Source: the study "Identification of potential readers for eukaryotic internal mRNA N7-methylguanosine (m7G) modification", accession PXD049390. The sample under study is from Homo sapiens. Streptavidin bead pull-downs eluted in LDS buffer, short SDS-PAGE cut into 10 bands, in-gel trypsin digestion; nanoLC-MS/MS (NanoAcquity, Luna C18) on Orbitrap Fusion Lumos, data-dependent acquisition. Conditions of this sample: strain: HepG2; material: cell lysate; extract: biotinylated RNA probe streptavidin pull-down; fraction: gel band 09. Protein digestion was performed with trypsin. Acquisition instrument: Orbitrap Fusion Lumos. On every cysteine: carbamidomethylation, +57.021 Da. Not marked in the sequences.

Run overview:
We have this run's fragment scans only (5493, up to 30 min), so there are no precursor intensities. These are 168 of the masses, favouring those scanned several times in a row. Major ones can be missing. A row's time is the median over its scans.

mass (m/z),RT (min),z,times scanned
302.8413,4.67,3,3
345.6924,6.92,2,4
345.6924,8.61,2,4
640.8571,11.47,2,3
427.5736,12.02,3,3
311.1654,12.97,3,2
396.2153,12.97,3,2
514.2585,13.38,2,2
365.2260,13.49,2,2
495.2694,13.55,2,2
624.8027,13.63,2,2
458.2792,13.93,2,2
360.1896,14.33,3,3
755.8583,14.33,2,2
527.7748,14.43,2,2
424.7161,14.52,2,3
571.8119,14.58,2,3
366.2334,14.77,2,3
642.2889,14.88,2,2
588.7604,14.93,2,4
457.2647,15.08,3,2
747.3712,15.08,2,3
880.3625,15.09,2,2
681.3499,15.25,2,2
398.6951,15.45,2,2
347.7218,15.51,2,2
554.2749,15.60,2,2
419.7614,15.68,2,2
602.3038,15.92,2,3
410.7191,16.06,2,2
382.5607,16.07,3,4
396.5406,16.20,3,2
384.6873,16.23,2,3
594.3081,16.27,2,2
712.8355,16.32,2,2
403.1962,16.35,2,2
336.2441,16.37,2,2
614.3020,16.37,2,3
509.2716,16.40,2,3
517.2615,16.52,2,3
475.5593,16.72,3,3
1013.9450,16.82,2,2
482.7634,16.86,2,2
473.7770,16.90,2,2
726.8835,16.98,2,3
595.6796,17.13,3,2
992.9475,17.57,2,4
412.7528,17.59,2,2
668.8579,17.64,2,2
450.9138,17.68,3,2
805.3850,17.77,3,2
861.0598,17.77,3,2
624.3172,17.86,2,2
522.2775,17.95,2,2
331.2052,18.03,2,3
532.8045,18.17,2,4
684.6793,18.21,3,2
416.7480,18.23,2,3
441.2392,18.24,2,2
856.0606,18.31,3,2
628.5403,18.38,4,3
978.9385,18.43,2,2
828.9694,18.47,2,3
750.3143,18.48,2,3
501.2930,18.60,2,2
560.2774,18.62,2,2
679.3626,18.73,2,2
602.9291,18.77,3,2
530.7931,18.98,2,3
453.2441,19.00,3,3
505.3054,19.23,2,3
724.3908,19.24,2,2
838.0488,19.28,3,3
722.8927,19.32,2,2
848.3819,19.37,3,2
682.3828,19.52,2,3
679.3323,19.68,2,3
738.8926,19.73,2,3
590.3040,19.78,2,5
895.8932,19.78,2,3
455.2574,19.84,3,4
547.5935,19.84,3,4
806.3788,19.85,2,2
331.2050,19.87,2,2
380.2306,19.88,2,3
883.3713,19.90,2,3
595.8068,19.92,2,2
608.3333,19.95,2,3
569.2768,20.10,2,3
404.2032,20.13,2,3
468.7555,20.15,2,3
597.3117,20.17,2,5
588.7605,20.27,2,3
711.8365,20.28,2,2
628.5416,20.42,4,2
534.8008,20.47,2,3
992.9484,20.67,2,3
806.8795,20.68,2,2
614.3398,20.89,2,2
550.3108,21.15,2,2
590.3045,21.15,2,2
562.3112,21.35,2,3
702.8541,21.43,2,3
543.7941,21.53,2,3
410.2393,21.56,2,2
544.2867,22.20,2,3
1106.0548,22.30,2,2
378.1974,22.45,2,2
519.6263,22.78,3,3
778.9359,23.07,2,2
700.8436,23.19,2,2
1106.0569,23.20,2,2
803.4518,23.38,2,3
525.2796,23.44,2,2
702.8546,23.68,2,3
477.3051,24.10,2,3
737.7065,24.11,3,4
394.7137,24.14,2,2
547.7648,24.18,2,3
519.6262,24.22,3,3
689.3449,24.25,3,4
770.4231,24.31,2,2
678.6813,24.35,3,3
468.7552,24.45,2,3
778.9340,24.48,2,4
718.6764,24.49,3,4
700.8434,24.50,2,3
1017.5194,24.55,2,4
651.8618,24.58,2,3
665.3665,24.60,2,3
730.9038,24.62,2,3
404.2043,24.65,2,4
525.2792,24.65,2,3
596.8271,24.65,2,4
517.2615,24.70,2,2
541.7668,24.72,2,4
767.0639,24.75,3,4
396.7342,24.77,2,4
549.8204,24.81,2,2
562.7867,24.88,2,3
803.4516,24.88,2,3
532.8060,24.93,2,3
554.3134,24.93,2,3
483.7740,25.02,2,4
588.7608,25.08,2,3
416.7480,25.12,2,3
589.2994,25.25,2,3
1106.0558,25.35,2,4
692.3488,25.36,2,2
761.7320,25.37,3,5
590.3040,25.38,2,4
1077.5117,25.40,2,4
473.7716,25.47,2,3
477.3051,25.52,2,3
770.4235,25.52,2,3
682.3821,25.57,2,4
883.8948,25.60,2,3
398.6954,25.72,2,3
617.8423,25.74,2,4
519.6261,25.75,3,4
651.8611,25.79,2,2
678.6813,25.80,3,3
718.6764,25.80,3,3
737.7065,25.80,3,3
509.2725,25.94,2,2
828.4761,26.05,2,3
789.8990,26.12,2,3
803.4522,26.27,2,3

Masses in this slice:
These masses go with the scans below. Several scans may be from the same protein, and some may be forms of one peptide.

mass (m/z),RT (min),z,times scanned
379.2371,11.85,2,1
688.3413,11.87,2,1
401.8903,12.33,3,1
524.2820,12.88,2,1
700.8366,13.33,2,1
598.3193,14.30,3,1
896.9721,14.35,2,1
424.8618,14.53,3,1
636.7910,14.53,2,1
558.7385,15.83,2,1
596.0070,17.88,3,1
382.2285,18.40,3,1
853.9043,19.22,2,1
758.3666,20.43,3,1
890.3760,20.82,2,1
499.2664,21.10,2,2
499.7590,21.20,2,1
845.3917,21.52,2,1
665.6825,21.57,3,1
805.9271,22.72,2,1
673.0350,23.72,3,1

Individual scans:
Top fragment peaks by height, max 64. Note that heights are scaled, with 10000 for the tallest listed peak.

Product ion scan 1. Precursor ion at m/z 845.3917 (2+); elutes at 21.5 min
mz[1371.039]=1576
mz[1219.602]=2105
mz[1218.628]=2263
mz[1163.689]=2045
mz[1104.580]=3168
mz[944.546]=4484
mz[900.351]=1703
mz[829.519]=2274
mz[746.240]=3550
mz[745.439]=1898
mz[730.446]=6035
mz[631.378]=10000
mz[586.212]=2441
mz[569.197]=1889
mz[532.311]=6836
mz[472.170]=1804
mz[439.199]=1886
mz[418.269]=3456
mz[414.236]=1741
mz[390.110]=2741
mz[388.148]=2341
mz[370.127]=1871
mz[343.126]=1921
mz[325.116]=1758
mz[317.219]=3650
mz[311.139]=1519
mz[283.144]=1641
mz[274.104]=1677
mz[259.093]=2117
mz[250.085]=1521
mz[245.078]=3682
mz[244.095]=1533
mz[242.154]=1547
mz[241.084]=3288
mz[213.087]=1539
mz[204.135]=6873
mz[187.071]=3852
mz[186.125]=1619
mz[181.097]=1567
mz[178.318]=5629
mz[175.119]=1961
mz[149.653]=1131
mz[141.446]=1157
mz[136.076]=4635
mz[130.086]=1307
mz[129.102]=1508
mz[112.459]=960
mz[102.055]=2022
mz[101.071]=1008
Marked peaks: 204.14 y2; 317.22 y3; 418.27 y4; 532.31 y5; 631.38 y6; 730.45 y7; 829.52 y8; 944.55 y9; 1104.58 y10; 1218.63 y11; 343.13 b4; 472.17 b5; 586.21 b6; 746.24 b7; 129.10 y1-18; 130.09 y1-17; 186.13 y2-18; 325.12 b4-18; 187.07 internal GE; 244.10 internal EN; 274.10 internal SGE; 388.15 internal SGEN; 390.11 internal NCD; 414.24 internal VVNT; 101.07 imm Q; 102.06 imm E
Peptide call: (-17.03)-QSSGENCDVVVNTLGK
Estimated probability: 0.99

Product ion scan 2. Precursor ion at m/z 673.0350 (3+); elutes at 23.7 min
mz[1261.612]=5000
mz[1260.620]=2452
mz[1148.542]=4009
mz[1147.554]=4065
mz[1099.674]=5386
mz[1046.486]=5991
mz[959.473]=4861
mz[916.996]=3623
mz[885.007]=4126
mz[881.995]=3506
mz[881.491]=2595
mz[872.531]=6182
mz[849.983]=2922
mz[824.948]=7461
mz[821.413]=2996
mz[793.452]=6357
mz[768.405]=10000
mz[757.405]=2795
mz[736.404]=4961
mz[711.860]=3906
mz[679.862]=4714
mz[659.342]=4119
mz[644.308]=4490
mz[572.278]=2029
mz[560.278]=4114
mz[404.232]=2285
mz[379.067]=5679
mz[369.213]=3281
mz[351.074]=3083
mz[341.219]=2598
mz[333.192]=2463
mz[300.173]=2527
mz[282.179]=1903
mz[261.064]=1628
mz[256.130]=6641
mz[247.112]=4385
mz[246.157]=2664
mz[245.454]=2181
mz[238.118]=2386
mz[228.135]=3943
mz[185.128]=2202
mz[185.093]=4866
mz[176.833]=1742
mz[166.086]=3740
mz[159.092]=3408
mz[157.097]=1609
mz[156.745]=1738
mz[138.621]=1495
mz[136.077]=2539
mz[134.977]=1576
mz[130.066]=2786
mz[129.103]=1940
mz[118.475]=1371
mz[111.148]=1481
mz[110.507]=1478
Marked peaks: 711.86 y11(2+); 768.41 y12(2+); 824.95 y13(2+); 881.49 y14(2+); 185.09 b2; 256.13 b3; 369.21 b4; 659.34 y10-18(2+); 679.86 y11-64(2+); 736.40 y12-64(2+); 238.12 b3-18; 793.45 b8-17; 157.10 a2; 228.14 a3; 341.22 a4; 136.08 imm Y; 882.00 y14(2+)+i
Peptide call: SPALLLSQLLPYM(+15.99)ENRR
Estimated probability: 0.90

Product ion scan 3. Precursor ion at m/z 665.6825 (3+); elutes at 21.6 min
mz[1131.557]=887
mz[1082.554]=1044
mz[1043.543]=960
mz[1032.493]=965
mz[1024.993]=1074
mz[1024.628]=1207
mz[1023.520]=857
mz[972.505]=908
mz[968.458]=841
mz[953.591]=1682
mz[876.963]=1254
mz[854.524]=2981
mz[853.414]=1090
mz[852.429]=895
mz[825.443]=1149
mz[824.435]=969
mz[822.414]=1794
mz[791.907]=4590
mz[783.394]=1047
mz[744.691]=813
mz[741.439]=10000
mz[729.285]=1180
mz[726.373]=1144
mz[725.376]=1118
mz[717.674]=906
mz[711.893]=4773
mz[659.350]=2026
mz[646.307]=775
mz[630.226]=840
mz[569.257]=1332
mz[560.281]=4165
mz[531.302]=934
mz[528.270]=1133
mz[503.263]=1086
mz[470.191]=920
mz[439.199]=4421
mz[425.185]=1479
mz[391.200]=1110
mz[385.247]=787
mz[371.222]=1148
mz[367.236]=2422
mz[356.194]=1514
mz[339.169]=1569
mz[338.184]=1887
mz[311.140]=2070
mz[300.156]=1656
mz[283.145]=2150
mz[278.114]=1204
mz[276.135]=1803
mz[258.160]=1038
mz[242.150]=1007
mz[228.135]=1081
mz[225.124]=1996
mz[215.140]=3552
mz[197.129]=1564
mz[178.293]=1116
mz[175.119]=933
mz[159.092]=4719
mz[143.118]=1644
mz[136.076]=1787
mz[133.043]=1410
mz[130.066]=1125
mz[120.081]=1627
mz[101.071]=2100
Marked peaks: 175.12 y1; 531.30 y4; 741.44 y6; 371.22 y6(2+); 854.52 y7; 953.59 y8; 1024.63 y9; 711.89 y13(2+); 791.91 y14(2+); 876.96 y16(2+); 300.16 b3; 783.39 y14-17(2+); 225.12 b2-18; 215.14 a2; 242.15 internal AAV; 470.19 internal PDDAA; 569.26 internal PDDAAV; 133.04 imm C(cam)
Peptide call: ELGICPDDAAVIPIKNNR
Estimated probability: 0.99

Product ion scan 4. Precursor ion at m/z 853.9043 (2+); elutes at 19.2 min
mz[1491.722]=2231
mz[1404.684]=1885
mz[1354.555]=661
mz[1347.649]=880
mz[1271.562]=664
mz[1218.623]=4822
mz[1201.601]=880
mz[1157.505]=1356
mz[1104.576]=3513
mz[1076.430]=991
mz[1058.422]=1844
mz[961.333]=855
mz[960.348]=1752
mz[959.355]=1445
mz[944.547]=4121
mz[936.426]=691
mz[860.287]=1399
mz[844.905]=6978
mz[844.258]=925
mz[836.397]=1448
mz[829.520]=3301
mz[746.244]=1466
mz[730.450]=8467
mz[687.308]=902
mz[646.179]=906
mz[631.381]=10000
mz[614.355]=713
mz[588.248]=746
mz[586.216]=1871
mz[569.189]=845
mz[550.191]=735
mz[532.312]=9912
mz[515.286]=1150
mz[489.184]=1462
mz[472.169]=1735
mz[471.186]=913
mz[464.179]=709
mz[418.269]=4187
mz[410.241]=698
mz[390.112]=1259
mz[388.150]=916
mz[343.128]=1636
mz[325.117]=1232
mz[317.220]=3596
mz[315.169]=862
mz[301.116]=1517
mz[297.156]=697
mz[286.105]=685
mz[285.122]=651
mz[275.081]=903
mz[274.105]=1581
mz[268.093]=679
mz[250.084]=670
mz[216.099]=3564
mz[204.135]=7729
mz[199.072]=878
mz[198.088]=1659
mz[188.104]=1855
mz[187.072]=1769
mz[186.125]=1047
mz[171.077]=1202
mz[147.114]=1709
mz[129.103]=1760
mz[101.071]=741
Compared with scan 1, the neutral mass is about 17.03 Da heavier. The peaks in common include scan 1's y4, y5, y6, y7, y8, y9, y10 and y11.
Marked peaks: 147.11 y1; 204.14 y2; 317.22 y3; 418.27 y4; 532.31 y5; 631.38 y6; 730.45 y7; 829.52 y8; 944.55 y9; 1104.58 y10; 1218.62 y11; 1404.68 y13; 1491.72 y14; 216.10 b2; 1076.43 b10; 129.10 y1-18; 186.13 y2-18; 515.29 y5-17; 614.36 y6-17; 1201.60 y11-17; 198.09 b2-18; 199.07 b2-17; 285.12 b3-18; 286.11 b3-17; 343.13 b4-17; 471.19 b5-18; 472.17 b5-17; 586.22 b6-17; 746.24 b7-17; 860.29 b8-18; 959.36 b9-18; 960.35 b9-17; 1058.42 b10-18; 1157.51 b11-18; 101.07 a1; 188.10 a2; 844.91 parent-18(2+); 187.07 internal GE; 274.11 internal SGE; 275.08 internal NC; 297.16 internal VNT-18; 301.12 internal GEN; 315.17 internal VNT; 388.15 internal SGEN; 390.11 internal NCD
Peptide call: QSSGENCDVVVNTLGK
Estimated probability: 0.99

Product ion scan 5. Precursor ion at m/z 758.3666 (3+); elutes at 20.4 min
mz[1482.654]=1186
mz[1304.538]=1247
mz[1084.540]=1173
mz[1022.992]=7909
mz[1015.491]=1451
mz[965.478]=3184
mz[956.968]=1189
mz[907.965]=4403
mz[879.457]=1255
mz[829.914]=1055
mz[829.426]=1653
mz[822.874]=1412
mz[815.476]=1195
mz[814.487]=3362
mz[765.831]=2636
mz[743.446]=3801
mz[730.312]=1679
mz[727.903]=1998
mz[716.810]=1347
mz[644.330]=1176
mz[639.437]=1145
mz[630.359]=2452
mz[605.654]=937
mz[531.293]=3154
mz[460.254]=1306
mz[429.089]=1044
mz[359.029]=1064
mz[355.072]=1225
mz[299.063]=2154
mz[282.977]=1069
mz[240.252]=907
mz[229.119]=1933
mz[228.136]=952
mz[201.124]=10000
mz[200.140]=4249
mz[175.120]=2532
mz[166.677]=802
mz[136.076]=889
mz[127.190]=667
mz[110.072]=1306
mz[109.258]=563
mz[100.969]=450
Marked peaks: 175.12 y1; 460.25 y4; 531.29 y5; 630.36 y6; 743.45 y7; 814.49 y8; 727.90 y13(2+); 879.46 y16(2+); 907.97 y17(2+); 965.48 y18(2+); 1022.99 y19(2+); 229.12 b2; 730.31 b13(2+); 765.83 b14(2+); 956.97 y18-17(2+); 1304.54 b12-18; 201.12 a2; 228.14 internal VAG; 110.07 imm H; 136.08 imm Y
Peptide call: N(+0.98)IDDGTSDRPYSHALVAGIDR
Estimated probability: 0.98

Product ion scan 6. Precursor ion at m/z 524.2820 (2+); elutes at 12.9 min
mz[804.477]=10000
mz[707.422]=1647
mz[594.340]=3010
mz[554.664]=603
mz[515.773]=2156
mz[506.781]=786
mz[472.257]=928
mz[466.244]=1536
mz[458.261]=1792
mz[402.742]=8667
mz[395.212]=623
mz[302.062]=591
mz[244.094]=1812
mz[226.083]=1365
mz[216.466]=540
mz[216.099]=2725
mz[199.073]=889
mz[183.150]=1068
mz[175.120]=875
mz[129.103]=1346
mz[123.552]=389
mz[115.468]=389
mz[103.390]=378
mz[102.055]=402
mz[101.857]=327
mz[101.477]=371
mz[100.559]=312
Marked peaks: 175.12 y1; 466.24 y3; 594.34 y4; 707.42 y5; 804.48 y6; 402.74 y6(2+); 244.09 b2; 458.26 y7-18(2+); 226.08 b2-18; 216.10 a2; 515.77 parent-17(2+); 102.06 imm E
Peptide call: NEPIKYQR
Estimated probability: 0.99

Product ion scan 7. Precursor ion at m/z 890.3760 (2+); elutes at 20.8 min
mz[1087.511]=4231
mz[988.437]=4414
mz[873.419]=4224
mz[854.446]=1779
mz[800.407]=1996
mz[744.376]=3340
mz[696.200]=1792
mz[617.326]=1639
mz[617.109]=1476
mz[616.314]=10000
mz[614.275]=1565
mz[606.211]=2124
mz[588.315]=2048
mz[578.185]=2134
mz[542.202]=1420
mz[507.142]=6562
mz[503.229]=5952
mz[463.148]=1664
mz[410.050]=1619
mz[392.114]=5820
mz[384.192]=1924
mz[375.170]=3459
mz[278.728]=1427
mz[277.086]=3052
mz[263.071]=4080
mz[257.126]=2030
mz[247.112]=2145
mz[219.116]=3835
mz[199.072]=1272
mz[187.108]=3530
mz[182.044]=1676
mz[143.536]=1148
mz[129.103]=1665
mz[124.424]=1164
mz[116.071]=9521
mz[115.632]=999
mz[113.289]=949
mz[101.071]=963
Marked peaks: 116.07 y1; 187.11 y2; 247.11 b2; 375.17 b3; 503.23 b4; 616.31 b5; 744.38 b6; 873.42 b7; 988.44 b8; 1087.51 b9; 219.12 a2; 588.32 a5; 257.13 internal QQ; 263.07 internal DM(+15.99); 277.09 internal M(+15.99)E; 392.11 internal DM(+15.99)E; 463.15 internal M(+15.99)EDA; 507.14 internal DM(+15.99)ED; 101.07 imm Q
Peptide call: M(+15.99)VQQLQEDVDM(+15.99)EDAP
Estimated probability: 0.99

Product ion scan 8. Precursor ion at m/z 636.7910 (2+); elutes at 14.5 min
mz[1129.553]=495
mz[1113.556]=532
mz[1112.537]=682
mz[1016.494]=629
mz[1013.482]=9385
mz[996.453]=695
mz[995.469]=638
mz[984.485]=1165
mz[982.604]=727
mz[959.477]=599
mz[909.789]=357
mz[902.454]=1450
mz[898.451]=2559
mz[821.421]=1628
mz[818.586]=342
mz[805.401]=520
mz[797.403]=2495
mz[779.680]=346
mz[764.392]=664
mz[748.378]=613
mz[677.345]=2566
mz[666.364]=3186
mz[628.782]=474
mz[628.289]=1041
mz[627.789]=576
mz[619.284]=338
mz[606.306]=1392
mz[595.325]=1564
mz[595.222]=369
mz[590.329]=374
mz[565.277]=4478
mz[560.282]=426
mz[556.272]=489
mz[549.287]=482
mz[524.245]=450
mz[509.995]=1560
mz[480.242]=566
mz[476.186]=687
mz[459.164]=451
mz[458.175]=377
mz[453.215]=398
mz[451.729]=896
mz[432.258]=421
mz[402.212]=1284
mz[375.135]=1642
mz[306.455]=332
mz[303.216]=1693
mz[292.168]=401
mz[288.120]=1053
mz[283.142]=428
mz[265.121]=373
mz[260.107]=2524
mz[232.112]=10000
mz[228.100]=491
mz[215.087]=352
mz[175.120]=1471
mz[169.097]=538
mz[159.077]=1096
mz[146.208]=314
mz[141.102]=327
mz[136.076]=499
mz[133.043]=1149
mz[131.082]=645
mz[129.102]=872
Marked peaks: 175.12 y1; 303.22 y2; 432.26 y3; 595.33 y4; 666.36 y5; 797.40 y6; 898.45 y7; 1013.48 y8; 1112.54 y9; 260.11 b2; 375.14 b3; 476.19 b4; 995.47 y8-18; 996.45 y8-17; 458.18 b4-18; 133.04 a1; 232.11 a2; 627.79 parent-18(2+); 628.29 parent-17(2+); 136.08 imm Y
Peptide call: CVDTMAYEKR
Estimated probability: 0.99

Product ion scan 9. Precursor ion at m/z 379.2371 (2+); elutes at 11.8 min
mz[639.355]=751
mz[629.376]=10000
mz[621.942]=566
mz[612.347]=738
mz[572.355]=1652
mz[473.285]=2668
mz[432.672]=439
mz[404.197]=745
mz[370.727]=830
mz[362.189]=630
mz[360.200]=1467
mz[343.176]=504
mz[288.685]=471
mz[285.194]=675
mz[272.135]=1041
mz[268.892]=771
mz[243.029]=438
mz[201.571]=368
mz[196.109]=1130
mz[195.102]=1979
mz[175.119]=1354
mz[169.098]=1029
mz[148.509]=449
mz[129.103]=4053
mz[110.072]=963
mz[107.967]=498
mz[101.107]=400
Marked peaks: 175.12 y1; 360.20 y3; 473.29 y4; 572.36 y5; 629.38 y6; 285.19 b3; 272.14 y2-17; 343.18 y3-17; 612.35 y6-17; 169.10 b2-17; 101.11 a1; 370.73 parent-17(2+)
Peptide call: KGVLANR
Estimated probability: 0.99

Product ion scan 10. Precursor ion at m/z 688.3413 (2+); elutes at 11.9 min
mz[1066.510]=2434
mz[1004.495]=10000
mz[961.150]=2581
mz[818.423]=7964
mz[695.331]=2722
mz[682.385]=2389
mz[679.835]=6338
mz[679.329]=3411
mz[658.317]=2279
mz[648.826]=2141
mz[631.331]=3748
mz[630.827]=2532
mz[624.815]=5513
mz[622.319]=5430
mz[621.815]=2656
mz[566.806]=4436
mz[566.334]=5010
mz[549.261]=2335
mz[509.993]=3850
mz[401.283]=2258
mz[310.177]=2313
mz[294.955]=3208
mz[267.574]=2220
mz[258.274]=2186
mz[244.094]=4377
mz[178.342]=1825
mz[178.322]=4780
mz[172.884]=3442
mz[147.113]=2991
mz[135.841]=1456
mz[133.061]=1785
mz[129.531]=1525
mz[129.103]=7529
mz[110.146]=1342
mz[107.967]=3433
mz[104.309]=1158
Marked peaks: 147.11 y1; 310.18 y2; 566.33 y4; 818.42 y6; 1004.50 y7; 566.81 y8(2+); 630.83 y9(2+); 244.09 b2; 695.33 b5; 1066.51 b8; 129.10 y1-18; 621.82 y9-18(2+); 622.32 y9-17(2+); 679.33 parent-18(2+); 679.84 parent-17(2+); 631.33 y9(2+)+i
Peptide call: DQKWHDKQYK
Estimated probability: 0.99

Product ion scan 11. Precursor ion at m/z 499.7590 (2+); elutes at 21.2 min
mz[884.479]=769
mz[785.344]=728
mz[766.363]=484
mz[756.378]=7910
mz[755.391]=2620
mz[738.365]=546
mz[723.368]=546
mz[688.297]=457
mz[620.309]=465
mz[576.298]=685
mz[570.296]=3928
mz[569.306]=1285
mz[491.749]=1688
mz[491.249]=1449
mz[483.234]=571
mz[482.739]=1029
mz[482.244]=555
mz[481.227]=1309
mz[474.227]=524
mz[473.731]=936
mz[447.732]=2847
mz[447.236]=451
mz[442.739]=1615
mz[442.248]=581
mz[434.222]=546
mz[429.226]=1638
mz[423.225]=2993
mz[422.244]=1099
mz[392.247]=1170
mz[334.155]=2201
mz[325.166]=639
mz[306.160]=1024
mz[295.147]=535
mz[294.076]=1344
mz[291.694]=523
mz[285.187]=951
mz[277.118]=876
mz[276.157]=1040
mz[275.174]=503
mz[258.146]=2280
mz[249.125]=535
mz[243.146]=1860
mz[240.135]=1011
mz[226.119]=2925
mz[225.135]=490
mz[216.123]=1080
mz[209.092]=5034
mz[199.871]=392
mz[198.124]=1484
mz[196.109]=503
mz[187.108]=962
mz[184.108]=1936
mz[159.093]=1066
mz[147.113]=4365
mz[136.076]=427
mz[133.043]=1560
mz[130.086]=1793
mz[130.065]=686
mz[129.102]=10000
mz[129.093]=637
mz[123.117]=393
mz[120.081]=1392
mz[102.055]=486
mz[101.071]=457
Marked peaks: 147.11 y1; 276.16 y2; 423.23 y3; 570.30 y4; 756.38 y5; 884.48 y6; 442.74 y6(2+); 243.15 b2; 429.23 b3; 576.30 b4; 723.37 b5; 129.10 y1-18; 130.09 y1-17; 258.15 y2-18; 434.22 y6-17(2+); 225.14 b2-18; 226.12 b2-17; 491.25 parent-17(2+); 481.23 internal WFF; 120.08 imm F; 159.09 imm W; 491.75 parent-17(2+)+i
Peptide call: NKWFFQ(+0.98)K
Estimated probability: 0.99

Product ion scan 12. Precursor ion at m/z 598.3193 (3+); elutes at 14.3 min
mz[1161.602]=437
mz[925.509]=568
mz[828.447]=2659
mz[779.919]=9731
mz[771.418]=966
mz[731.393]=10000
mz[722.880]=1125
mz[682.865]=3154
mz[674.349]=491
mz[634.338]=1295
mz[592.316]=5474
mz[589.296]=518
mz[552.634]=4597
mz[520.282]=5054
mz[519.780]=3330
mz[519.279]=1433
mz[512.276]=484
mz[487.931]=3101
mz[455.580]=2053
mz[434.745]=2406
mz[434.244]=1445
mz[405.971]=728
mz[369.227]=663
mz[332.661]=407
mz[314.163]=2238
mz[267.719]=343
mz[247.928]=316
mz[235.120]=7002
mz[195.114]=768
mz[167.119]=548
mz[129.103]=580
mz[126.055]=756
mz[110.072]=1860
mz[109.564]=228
Marked peaks: 369.23 y3; 512.28 y8(2+); 634.34 y10(2+); 682.87 y11(2+); 731.39 y12(2+); 487.93 y12(3+); 779.92 y13(2+); 520.28 y13(3+); 828.45 y14(2+); 552.63 y14(3+); 235.12 b2; 674.35 y11-17(2+); 722.88 y12-17(2+); 314.16 b3-18; 592.32 parent-18(3+); 167.12 internal PP-28; 195.11 internal PP; 110.07 imm H
Peptide call: HPPPPPFQNQQRPPR
Estimated probability: 0.99

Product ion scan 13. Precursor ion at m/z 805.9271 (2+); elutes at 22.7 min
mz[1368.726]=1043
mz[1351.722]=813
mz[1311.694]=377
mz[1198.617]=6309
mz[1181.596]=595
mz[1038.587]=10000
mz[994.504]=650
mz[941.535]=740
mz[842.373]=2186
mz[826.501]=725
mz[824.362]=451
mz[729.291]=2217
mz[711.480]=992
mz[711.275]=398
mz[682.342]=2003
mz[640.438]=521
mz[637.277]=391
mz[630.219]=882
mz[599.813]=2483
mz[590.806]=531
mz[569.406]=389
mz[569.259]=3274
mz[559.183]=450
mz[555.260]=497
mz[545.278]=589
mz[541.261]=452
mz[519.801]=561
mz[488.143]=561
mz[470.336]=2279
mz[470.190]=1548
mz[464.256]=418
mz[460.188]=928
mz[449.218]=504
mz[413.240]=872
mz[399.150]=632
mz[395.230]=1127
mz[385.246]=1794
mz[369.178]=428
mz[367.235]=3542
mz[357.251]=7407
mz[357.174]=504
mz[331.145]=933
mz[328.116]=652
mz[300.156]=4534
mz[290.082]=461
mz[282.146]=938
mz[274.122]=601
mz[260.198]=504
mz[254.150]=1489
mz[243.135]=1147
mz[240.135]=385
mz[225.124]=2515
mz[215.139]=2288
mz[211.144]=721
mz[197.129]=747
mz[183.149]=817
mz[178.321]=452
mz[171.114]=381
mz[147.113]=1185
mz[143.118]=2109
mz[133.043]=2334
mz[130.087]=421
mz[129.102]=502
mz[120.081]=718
Against scan 3, the neutral mass is about 384.19 Da lighter. Shared peaks include scan 3's b3. Shifted by that mass: that scan's y4 to 147.11 (y1 here), y6 to 357.25 (y3 here), y7 to 470.34 (y4 here), y8 to 569.41 (y5 here), y9 to 640.44 (y6 here).
Marked peaks: 147.11 y1; 260.20 y2; 357.25 y3; 470.34 y4; 569.41 y5; 640.44 y6; 711.48 y7; 826.50 y8; 941.54 y9; 1038.59 y10; 519.80 y10(2+); 1198.62 y11; 599.81 y11(2+); 1311.69 y12; 1368.73 y13; 243.14 b2; 300.16 b3; 413.24 b4; 129.10 y1-18; 130.09 y1-17; 1181.60 y11-17; 590.81 y11-18(2+); 225.12 b2-18; 282.15 b3-18; 395.23 b4-18; 555.26 b5-18; 215.14 a2; 385.25 a4; 143.12 internal LG-28; 171.11 internal LG; 183.15 internal IP-28; 211.14 internal IP; 274.12 internal IC; 328.12 internal PDD; 331.15 internal GIC; 399.15 internal PDDA; 470.19 internal PDDAA; 488.14 internal CPDD; 569.26 internal PDDAAV; 133.04 imm C(cam)
Peptide call: ELGICPDDAAVIPIK
Estimated probability: 0.99

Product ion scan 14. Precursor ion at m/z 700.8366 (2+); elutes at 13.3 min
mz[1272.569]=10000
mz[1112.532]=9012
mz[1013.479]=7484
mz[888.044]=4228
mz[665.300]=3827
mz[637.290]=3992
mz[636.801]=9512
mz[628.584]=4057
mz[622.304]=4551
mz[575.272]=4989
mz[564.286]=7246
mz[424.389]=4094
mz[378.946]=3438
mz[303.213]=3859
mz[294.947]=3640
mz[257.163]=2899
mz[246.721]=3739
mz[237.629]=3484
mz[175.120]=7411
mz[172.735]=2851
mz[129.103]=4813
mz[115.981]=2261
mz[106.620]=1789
Against scan 8, this peptide measures about 128.09 Da heavier. Shared peaks include that scan's y1, y2, y8 and y9.
Marked peaks: 175.12 y1; 303.21 y2; 1013.48 y8; 1112.53 y9; 1272.57 y10; 636.80 y10(2+)
Peptide call: KCVDTMAYEKR
Estimated probability: 0.99

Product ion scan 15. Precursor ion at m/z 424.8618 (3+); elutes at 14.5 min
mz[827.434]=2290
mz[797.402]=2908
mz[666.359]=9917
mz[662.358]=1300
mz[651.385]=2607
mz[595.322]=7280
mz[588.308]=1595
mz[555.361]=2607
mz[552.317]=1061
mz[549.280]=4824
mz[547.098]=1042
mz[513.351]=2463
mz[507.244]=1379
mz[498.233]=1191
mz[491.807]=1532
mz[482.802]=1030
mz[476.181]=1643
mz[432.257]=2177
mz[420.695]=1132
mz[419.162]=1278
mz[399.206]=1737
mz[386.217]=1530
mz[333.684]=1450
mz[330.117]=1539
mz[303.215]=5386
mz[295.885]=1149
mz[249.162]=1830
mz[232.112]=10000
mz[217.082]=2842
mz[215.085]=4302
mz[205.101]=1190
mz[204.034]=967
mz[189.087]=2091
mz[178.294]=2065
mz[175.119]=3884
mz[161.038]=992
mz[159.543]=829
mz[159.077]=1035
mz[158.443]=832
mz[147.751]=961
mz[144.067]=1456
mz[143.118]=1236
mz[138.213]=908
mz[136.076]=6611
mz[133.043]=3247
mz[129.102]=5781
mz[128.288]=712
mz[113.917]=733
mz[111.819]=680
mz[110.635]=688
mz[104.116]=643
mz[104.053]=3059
Same neutral mass as scan 8, at another charge and at about the same time. Recurring here: scan 8's b4, y1, y2, y3, y4, y5 and y6.
Marked peaks: 175.12 y1; 303.22 y2; 432.26 y3; 595.32 y4; 666.36 y5; 333.68 y5(2+); 797.40 y6; 399.21 y6(2+); 507.24 y8(2+); 476.18 b4; 498.23 y8-18(2+); 133.04 a1; 232.11 a2; 189.09 internal DT-28; 217.08 internal DT; 419.16 internal DTMA; 104.05 imm M; 136.08 imm Y
Peptide call: CVDTMAYEKR
Estimated probability: 0.99

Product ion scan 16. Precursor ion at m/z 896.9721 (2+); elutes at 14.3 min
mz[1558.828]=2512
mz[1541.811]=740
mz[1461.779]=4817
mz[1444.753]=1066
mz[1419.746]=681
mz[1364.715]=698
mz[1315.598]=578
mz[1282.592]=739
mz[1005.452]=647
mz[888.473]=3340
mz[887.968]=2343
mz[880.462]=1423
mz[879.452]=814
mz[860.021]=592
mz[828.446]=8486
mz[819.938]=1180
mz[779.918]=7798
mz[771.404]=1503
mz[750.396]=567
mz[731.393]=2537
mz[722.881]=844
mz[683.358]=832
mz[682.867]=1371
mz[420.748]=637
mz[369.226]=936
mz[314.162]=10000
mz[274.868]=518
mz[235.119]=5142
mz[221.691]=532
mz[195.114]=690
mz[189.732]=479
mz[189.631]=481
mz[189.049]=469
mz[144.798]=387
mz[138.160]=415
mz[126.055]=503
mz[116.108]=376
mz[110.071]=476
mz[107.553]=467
The same neutral mass as scan 12, at another charge and at about the same time. Recurring here: that scan's b2, y3, y11(2+), y12(2+), y13(2+) and y14(2+).
Marked peaks: 369.23 y3; 1364.72 y11; 682.87 y11(2+); 1461.78 y12; 731.39 y12(2+); 1558.83 y13; 779.92 y13(2+); 828.45 y14(2+); 235.12 b2; 1444.75 y12-17; 722.88 y12-17(2+); 1541.81 y13-17; 771.40 y13-17(2+); 819.94 y14-17(2+); 314.16 b3-18; 887.97 parent-18(2+); 195.11 internal PP; 110.07 imm H; 888.47 parent-18(2+)+i
Peptide call: HPPPPPFQNQQRPPR
Estimated probability: 0.90

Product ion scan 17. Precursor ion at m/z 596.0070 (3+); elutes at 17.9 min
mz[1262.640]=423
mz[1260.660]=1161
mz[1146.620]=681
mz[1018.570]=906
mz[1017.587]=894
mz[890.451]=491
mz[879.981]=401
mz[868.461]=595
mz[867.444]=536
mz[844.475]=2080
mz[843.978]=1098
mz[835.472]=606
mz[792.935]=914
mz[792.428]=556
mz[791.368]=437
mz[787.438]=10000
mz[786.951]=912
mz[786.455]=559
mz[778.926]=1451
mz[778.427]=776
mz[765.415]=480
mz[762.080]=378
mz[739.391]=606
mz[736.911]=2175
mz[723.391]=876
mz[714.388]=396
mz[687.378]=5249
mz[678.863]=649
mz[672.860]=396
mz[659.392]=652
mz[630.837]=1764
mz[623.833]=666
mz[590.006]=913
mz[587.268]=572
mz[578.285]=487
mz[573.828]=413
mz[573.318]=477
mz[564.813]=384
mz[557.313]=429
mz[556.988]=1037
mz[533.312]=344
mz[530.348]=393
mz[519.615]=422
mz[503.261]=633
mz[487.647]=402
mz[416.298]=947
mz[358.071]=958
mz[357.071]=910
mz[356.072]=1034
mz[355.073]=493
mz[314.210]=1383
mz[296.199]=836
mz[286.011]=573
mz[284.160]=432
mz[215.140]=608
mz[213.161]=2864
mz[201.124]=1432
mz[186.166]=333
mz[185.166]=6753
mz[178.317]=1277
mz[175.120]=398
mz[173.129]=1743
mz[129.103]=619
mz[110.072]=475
Marked peaks: none
Peptide call: not identified

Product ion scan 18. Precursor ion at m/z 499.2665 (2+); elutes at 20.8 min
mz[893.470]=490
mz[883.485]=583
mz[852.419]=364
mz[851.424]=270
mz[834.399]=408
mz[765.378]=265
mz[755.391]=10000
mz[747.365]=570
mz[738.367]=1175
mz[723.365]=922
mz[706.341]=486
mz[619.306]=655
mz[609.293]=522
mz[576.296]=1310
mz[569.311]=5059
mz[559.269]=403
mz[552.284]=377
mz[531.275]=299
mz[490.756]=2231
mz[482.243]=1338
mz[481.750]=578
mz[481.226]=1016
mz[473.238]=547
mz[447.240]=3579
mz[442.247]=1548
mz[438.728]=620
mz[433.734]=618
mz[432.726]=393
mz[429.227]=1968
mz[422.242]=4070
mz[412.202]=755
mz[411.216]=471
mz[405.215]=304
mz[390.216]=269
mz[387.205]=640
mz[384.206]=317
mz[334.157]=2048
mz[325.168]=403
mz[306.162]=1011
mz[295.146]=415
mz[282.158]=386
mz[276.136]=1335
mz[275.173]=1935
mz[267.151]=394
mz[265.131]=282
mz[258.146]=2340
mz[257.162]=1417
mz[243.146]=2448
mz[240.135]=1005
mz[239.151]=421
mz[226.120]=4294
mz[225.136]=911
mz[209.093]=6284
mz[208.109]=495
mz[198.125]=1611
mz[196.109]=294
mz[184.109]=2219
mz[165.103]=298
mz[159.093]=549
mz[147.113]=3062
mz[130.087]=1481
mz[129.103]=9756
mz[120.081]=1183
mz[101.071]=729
Compared with scan 11, this peptide measures about 0.99 Da lighter. The peaks in common include scan 11's b2, b3, b4, b5 and y1. Shifted by that mass: scan 11's y2 to 275.17, y3 to 422.24, y4 to 569.31, y5 to 755.39, y6 to 883.49.
Marked peaks: 147.11 y1; 275.17 y2; 422.24 y3; 569.31 y4; 755.39 y5; 883.49 y6; 442.25 y6(2+); 243.15 b2; 429.23 b3; 576.30 b4; 723.37 b5; 851.42 b6; 129.10 y1-18; 130.09 y1-17; 257.16 y2-18; 258.15 y2-17; 405.22 y3-17; 552.28 y4-17; 738.37 y5-17; 433.73 y6-17(2+); 225.14 b2-18; 226.12 b2-17; 411.22 b3-18; 412.20 b3-17; 559.27 b4-17; 706.34 b5-17; 834.40 b6-17; 490.76 parent-17(2+); 267.15 internal FF-28; 276.14 internal FQ; 295.15 internal FF; 306.16 internal WF-28; 334.16 internal WF; 481.23 internal WFF; 101.07 imm Q; 120.08 imm F; 159.09 imm W
Peptide call: NKWFFQK
Estimated probability: 0.99

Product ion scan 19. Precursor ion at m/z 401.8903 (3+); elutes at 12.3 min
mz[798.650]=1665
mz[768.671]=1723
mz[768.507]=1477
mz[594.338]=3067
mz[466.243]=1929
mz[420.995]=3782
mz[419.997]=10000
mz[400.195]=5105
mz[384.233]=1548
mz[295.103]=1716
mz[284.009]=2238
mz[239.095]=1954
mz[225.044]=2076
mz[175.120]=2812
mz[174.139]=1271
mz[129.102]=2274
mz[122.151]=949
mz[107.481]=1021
Compared with scan 6, this peptide measures about 156.10 Da heavier. The peaks in common include that scan's y1, y3 and y4. Moved by the same mass: that scan's b2 to 400.20 (b3 here).
Marked peaks: 175.12 y1; 466.24 y3; 594.34 y4; 400.20 b3
Peptide call: RNEPIKYQR
Estimated probability: 0.98

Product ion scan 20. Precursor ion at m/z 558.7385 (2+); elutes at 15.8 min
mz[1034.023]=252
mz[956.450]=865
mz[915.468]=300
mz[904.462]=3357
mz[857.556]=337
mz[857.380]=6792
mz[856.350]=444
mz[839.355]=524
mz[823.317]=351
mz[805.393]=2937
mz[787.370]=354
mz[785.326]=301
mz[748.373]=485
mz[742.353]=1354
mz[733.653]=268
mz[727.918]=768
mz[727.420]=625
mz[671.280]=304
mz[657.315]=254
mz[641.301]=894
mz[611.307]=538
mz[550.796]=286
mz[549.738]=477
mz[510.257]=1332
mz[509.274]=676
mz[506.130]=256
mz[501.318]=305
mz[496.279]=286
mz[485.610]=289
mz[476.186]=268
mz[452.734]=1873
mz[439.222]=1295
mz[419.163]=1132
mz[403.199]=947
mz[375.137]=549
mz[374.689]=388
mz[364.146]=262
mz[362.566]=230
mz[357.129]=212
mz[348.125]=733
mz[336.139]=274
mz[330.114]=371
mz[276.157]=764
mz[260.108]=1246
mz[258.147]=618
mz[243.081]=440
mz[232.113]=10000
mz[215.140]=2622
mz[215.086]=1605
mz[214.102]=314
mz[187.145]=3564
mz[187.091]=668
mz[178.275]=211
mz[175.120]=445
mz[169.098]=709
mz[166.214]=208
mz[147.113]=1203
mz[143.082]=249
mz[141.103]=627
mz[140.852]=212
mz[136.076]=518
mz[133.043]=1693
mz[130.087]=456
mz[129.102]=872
Relative to scan 15, the neutral mass is about 156.10 Da lighter. Recurring here: scan 15's b4. Shifted by that mass: scan 15's y2 to 147.11 (y1 here), y3 to 276.16 (y2 here), y4 to 439.22 (y3 here), y5 to 510.26 (y4 here), y6 to 641.30 (y5 here).
Marked peaks: 147.11 y1; 276.16 y2; 439.22 y3; 510.26 y4; 641.30 y5; 742.35 y6; 857.38 y7; 956.45 y8; 260.11 b2; 375.14 b3; 476.19 b4; 129.10 y1-18; 130.09 y1-17; 258.15 y2-18; 839.36 y7-18; 357.13 b3-18; 823.32 b7-18; 133.04 a1; 232.11 a2; 549.74 parent-18(2+); 330.11 internal DTM-18; 348.13 internal DTM; 419.16 internal DTMA; 136.08 imm Y
Peptide call: CVDTMAYEK
Estimated probability: 0.99

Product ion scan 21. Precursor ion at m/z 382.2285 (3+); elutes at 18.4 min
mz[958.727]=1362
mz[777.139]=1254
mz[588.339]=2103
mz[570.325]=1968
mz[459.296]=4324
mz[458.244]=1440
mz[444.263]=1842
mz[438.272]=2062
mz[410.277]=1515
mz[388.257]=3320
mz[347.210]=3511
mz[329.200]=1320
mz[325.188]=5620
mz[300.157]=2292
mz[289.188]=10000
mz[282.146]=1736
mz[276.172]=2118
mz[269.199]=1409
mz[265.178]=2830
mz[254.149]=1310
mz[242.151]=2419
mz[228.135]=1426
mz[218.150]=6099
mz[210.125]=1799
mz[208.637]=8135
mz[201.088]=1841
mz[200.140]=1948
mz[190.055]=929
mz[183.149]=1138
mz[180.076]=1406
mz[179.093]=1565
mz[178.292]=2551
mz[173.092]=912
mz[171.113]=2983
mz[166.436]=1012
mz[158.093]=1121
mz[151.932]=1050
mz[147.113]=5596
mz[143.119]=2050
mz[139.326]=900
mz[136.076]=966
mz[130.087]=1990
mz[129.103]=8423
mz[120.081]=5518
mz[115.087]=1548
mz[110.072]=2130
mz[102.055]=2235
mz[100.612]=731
Marked peaks: 147.11 y1; 218.15 y2; 289.19 y3; 388.26 y4; 459.30 y5; 588.34 y6; 276.17 b2; 347.21 b3; 444.26 b4; 129.10 y1-18; 130.09 y1-17; 200.14 y2-18; 570.33 y6-18; 329.20 b3-18; 143.12 internal AV-28; 171.11 internal AV; 173.09 internal EA-28; 201.09 internal EA; 242.15 internal AVA; 282.15 internal EAV-18; 300.16 internal EAV; 410.28 internal KAPL; 102.06 imm E; 120.08 imm F
Peptide call: FKAPLEAVAAK
Estimated probability: 0.99

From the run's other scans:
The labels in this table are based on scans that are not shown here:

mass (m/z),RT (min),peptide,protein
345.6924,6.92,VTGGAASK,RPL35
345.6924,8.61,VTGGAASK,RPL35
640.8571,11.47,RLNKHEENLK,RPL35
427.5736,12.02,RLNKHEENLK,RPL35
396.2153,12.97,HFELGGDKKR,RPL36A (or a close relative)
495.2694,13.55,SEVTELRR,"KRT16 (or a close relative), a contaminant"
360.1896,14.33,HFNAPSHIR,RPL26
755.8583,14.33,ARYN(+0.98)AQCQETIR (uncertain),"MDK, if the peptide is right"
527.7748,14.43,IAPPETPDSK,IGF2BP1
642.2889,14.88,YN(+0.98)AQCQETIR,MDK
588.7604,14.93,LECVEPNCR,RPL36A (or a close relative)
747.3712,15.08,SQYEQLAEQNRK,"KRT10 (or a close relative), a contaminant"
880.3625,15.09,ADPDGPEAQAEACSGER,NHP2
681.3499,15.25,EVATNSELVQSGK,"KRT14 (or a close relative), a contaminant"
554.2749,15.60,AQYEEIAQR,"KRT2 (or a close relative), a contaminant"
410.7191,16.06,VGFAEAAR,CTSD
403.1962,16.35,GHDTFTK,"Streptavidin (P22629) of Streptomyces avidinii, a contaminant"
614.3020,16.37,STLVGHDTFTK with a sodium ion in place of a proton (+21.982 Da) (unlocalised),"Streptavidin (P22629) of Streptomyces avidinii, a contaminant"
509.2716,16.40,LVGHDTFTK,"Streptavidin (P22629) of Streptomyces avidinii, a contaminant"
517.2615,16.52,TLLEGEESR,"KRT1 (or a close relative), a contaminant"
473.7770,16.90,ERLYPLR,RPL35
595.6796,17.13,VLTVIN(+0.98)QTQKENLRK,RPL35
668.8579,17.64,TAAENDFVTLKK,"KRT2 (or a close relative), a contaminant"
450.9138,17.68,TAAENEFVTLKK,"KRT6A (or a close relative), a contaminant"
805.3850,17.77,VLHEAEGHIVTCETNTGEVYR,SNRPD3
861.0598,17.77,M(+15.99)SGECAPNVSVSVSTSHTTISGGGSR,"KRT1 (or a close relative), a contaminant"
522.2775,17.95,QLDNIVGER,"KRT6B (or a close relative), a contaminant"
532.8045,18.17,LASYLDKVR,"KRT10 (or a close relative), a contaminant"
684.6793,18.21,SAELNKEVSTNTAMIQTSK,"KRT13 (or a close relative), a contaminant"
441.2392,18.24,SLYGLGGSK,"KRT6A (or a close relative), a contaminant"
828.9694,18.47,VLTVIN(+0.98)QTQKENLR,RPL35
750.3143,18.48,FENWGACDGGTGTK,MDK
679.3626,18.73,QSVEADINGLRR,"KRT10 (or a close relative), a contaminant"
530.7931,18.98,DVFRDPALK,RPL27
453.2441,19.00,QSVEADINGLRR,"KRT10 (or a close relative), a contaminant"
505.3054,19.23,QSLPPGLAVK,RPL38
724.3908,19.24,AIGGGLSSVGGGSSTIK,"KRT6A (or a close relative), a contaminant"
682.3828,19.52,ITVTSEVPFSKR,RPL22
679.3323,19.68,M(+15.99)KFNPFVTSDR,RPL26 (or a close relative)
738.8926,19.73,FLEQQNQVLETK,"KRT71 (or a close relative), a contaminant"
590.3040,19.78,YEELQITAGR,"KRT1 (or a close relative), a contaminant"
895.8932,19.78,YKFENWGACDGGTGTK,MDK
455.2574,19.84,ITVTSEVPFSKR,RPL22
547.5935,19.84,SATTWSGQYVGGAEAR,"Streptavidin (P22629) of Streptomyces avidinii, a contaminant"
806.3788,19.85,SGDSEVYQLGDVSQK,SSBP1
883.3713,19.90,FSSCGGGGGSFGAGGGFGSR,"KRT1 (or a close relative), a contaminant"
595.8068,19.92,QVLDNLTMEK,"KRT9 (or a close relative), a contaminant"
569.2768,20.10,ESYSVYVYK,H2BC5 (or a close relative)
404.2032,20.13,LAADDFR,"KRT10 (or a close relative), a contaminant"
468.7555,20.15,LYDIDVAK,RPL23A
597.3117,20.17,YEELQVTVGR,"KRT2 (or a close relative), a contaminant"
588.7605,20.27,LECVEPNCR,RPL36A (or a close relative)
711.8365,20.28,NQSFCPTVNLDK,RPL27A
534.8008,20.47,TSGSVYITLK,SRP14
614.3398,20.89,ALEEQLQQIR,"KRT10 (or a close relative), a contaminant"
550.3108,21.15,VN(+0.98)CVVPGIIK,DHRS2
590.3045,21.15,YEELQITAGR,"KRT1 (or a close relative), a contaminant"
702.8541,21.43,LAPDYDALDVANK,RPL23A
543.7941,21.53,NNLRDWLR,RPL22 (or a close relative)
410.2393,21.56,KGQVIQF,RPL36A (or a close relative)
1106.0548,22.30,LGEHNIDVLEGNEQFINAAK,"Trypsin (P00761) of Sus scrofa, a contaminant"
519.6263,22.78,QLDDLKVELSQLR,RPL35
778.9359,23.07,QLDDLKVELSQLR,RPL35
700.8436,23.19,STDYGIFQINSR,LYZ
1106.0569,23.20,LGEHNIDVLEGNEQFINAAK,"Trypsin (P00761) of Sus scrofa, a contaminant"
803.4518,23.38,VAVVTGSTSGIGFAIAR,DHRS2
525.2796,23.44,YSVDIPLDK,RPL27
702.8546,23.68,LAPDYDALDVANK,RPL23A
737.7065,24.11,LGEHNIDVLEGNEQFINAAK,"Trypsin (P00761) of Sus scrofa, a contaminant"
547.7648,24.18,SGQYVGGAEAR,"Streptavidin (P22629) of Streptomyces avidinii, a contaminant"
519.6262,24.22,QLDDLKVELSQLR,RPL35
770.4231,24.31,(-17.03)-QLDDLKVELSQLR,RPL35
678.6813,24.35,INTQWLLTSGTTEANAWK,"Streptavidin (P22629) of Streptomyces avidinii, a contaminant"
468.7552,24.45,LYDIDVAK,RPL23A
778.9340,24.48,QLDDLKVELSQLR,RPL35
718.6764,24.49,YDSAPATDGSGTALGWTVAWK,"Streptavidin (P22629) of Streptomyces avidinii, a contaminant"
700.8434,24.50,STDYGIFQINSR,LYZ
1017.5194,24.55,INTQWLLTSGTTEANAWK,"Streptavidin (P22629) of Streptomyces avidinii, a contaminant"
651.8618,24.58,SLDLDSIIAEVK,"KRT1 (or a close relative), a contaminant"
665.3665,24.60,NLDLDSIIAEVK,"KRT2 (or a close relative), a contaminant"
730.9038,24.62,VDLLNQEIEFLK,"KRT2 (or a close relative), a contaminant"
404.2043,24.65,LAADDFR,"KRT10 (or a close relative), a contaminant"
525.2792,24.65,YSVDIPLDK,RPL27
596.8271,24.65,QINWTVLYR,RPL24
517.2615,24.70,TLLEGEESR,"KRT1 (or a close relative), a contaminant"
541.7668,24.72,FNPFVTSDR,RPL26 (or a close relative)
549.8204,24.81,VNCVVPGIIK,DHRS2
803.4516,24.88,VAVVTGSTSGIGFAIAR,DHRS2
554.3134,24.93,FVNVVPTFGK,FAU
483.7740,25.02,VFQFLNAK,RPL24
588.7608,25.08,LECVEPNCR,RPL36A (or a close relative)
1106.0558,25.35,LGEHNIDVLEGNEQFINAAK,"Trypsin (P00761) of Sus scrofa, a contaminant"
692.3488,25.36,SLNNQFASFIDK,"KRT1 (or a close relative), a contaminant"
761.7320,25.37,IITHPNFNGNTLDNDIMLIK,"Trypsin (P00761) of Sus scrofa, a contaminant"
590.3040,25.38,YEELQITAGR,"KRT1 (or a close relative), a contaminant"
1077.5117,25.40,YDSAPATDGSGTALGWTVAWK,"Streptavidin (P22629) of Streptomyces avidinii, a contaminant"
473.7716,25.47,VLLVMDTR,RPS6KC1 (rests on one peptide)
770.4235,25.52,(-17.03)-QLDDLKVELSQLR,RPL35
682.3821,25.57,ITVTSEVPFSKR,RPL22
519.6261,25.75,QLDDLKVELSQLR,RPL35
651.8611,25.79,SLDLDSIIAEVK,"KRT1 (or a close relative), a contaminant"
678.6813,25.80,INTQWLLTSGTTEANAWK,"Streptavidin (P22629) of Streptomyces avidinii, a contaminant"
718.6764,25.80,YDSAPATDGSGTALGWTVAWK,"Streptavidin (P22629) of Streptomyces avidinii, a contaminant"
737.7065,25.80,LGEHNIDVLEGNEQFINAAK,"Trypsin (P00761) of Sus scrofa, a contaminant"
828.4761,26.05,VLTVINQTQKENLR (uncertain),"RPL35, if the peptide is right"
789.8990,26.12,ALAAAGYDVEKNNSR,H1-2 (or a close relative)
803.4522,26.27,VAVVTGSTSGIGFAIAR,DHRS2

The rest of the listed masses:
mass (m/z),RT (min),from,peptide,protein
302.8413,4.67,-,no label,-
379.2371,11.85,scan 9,KGVLANR,DHRS2
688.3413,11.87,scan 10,DQKWHDKQYK,RPS23
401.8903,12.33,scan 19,RNEPIKYQR,RSL24D1
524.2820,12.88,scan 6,NEPIKYQR,RSL24D1
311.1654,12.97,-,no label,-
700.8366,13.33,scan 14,KCVDTMAYEKR,SCGB1D1
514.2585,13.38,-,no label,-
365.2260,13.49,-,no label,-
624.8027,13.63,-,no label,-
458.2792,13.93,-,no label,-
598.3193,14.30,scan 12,HPPPPPFQNQQRPPR,PRR4
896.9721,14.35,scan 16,HPPPPPFQNQQRPPR,PRR4
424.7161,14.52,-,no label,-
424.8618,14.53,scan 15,CVDTMAYEKR,SCGB1D1
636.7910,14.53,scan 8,CVDTMAYEKR,SCGB1D1
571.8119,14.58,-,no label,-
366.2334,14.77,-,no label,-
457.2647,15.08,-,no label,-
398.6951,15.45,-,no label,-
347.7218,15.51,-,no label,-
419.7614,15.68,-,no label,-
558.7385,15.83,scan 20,CVDTMAYEK,SCGB1D1
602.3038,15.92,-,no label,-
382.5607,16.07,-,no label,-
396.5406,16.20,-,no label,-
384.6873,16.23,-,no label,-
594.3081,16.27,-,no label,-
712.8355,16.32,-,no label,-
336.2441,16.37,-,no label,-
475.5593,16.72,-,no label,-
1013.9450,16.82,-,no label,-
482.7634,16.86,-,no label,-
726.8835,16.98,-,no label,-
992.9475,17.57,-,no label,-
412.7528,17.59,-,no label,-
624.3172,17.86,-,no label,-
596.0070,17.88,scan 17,no label,-
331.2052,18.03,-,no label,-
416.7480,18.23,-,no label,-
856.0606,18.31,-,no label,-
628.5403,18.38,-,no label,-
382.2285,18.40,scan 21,FKAPLEAVAAK,SCGB1D1
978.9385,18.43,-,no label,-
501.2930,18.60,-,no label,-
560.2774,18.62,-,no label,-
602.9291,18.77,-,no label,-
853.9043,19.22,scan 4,QSSGENCDVVVNTLGK,PIGR
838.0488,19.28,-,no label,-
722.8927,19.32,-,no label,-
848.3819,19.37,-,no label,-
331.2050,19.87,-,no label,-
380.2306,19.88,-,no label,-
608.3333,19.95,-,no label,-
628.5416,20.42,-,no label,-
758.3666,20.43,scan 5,N(+0.98)IDDGTSDRPYSHALVAGIDR,RPL27
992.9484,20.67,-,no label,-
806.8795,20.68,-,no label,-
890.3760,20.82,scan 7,M(+15.99)VQQLQEDVDM(+15.99)EDAP,RSL24D1
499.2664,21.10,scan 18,NKWFFQK,RPL27
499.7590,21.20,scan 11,NKWFFQ(+0.98)K,RPL27
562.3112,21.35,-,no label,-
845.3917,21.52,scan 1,(-17.03)-QSSGENCDVVVNTLGK,PIGR
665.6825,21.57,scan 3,ELGICPDDAAVIPIKNNR,PIP
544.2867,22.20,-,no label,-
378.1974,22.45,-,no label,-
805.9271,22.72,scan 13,ELGICPDDAAVIPIK,PIP
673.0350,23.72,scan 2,SPALLLSQLLPYM(+15.99)ENRR,DHRS2
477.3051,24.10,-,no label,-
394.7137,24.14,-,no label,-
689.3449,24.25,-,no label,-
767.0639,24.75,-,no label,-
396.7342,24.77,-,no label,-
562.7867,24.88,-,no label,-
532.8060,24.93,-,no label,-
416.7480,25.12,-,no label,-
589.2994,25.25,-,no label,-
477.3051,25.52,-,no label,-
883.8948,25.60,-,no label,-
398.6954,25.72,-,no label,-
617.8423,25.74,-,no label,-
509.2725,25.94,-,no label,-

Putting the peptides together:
- Scans 2 and 9: 2 peptides of Dehydrogenase/reductase SDR family member 2, mitochondrial (DHRS2, Q13268). These scans cover residues 31-37 and 148-164 of its 280 residues.
- Scans 3 and 13: 2 peptides of Prolactin-inducible protein (PIP, P12273). These scans cover residues 119-136 of its 146 residues.
- Scans 5, 11 and 18: 2 peptides of Large ribosomal subunit protein eL27 (RPL27, P61353). These scans cover residues 28-48 and 127-133 of its 136 residues.
- Scans 6, 7 and 19: 3 peptides of Probable ribosome biogenesis protein RLP24 (RSL24D1, Q9UHA3). These scans cover residues 75-83 and 149-163 of its 163 residues.
- Scans 8, 14, 15, 20 and 21: 4 peptides of Secretoglobin family 1D member 1 (SCGB1D1, O95968). These scans cover residues 49-59 and 64-74 of its 90 residues.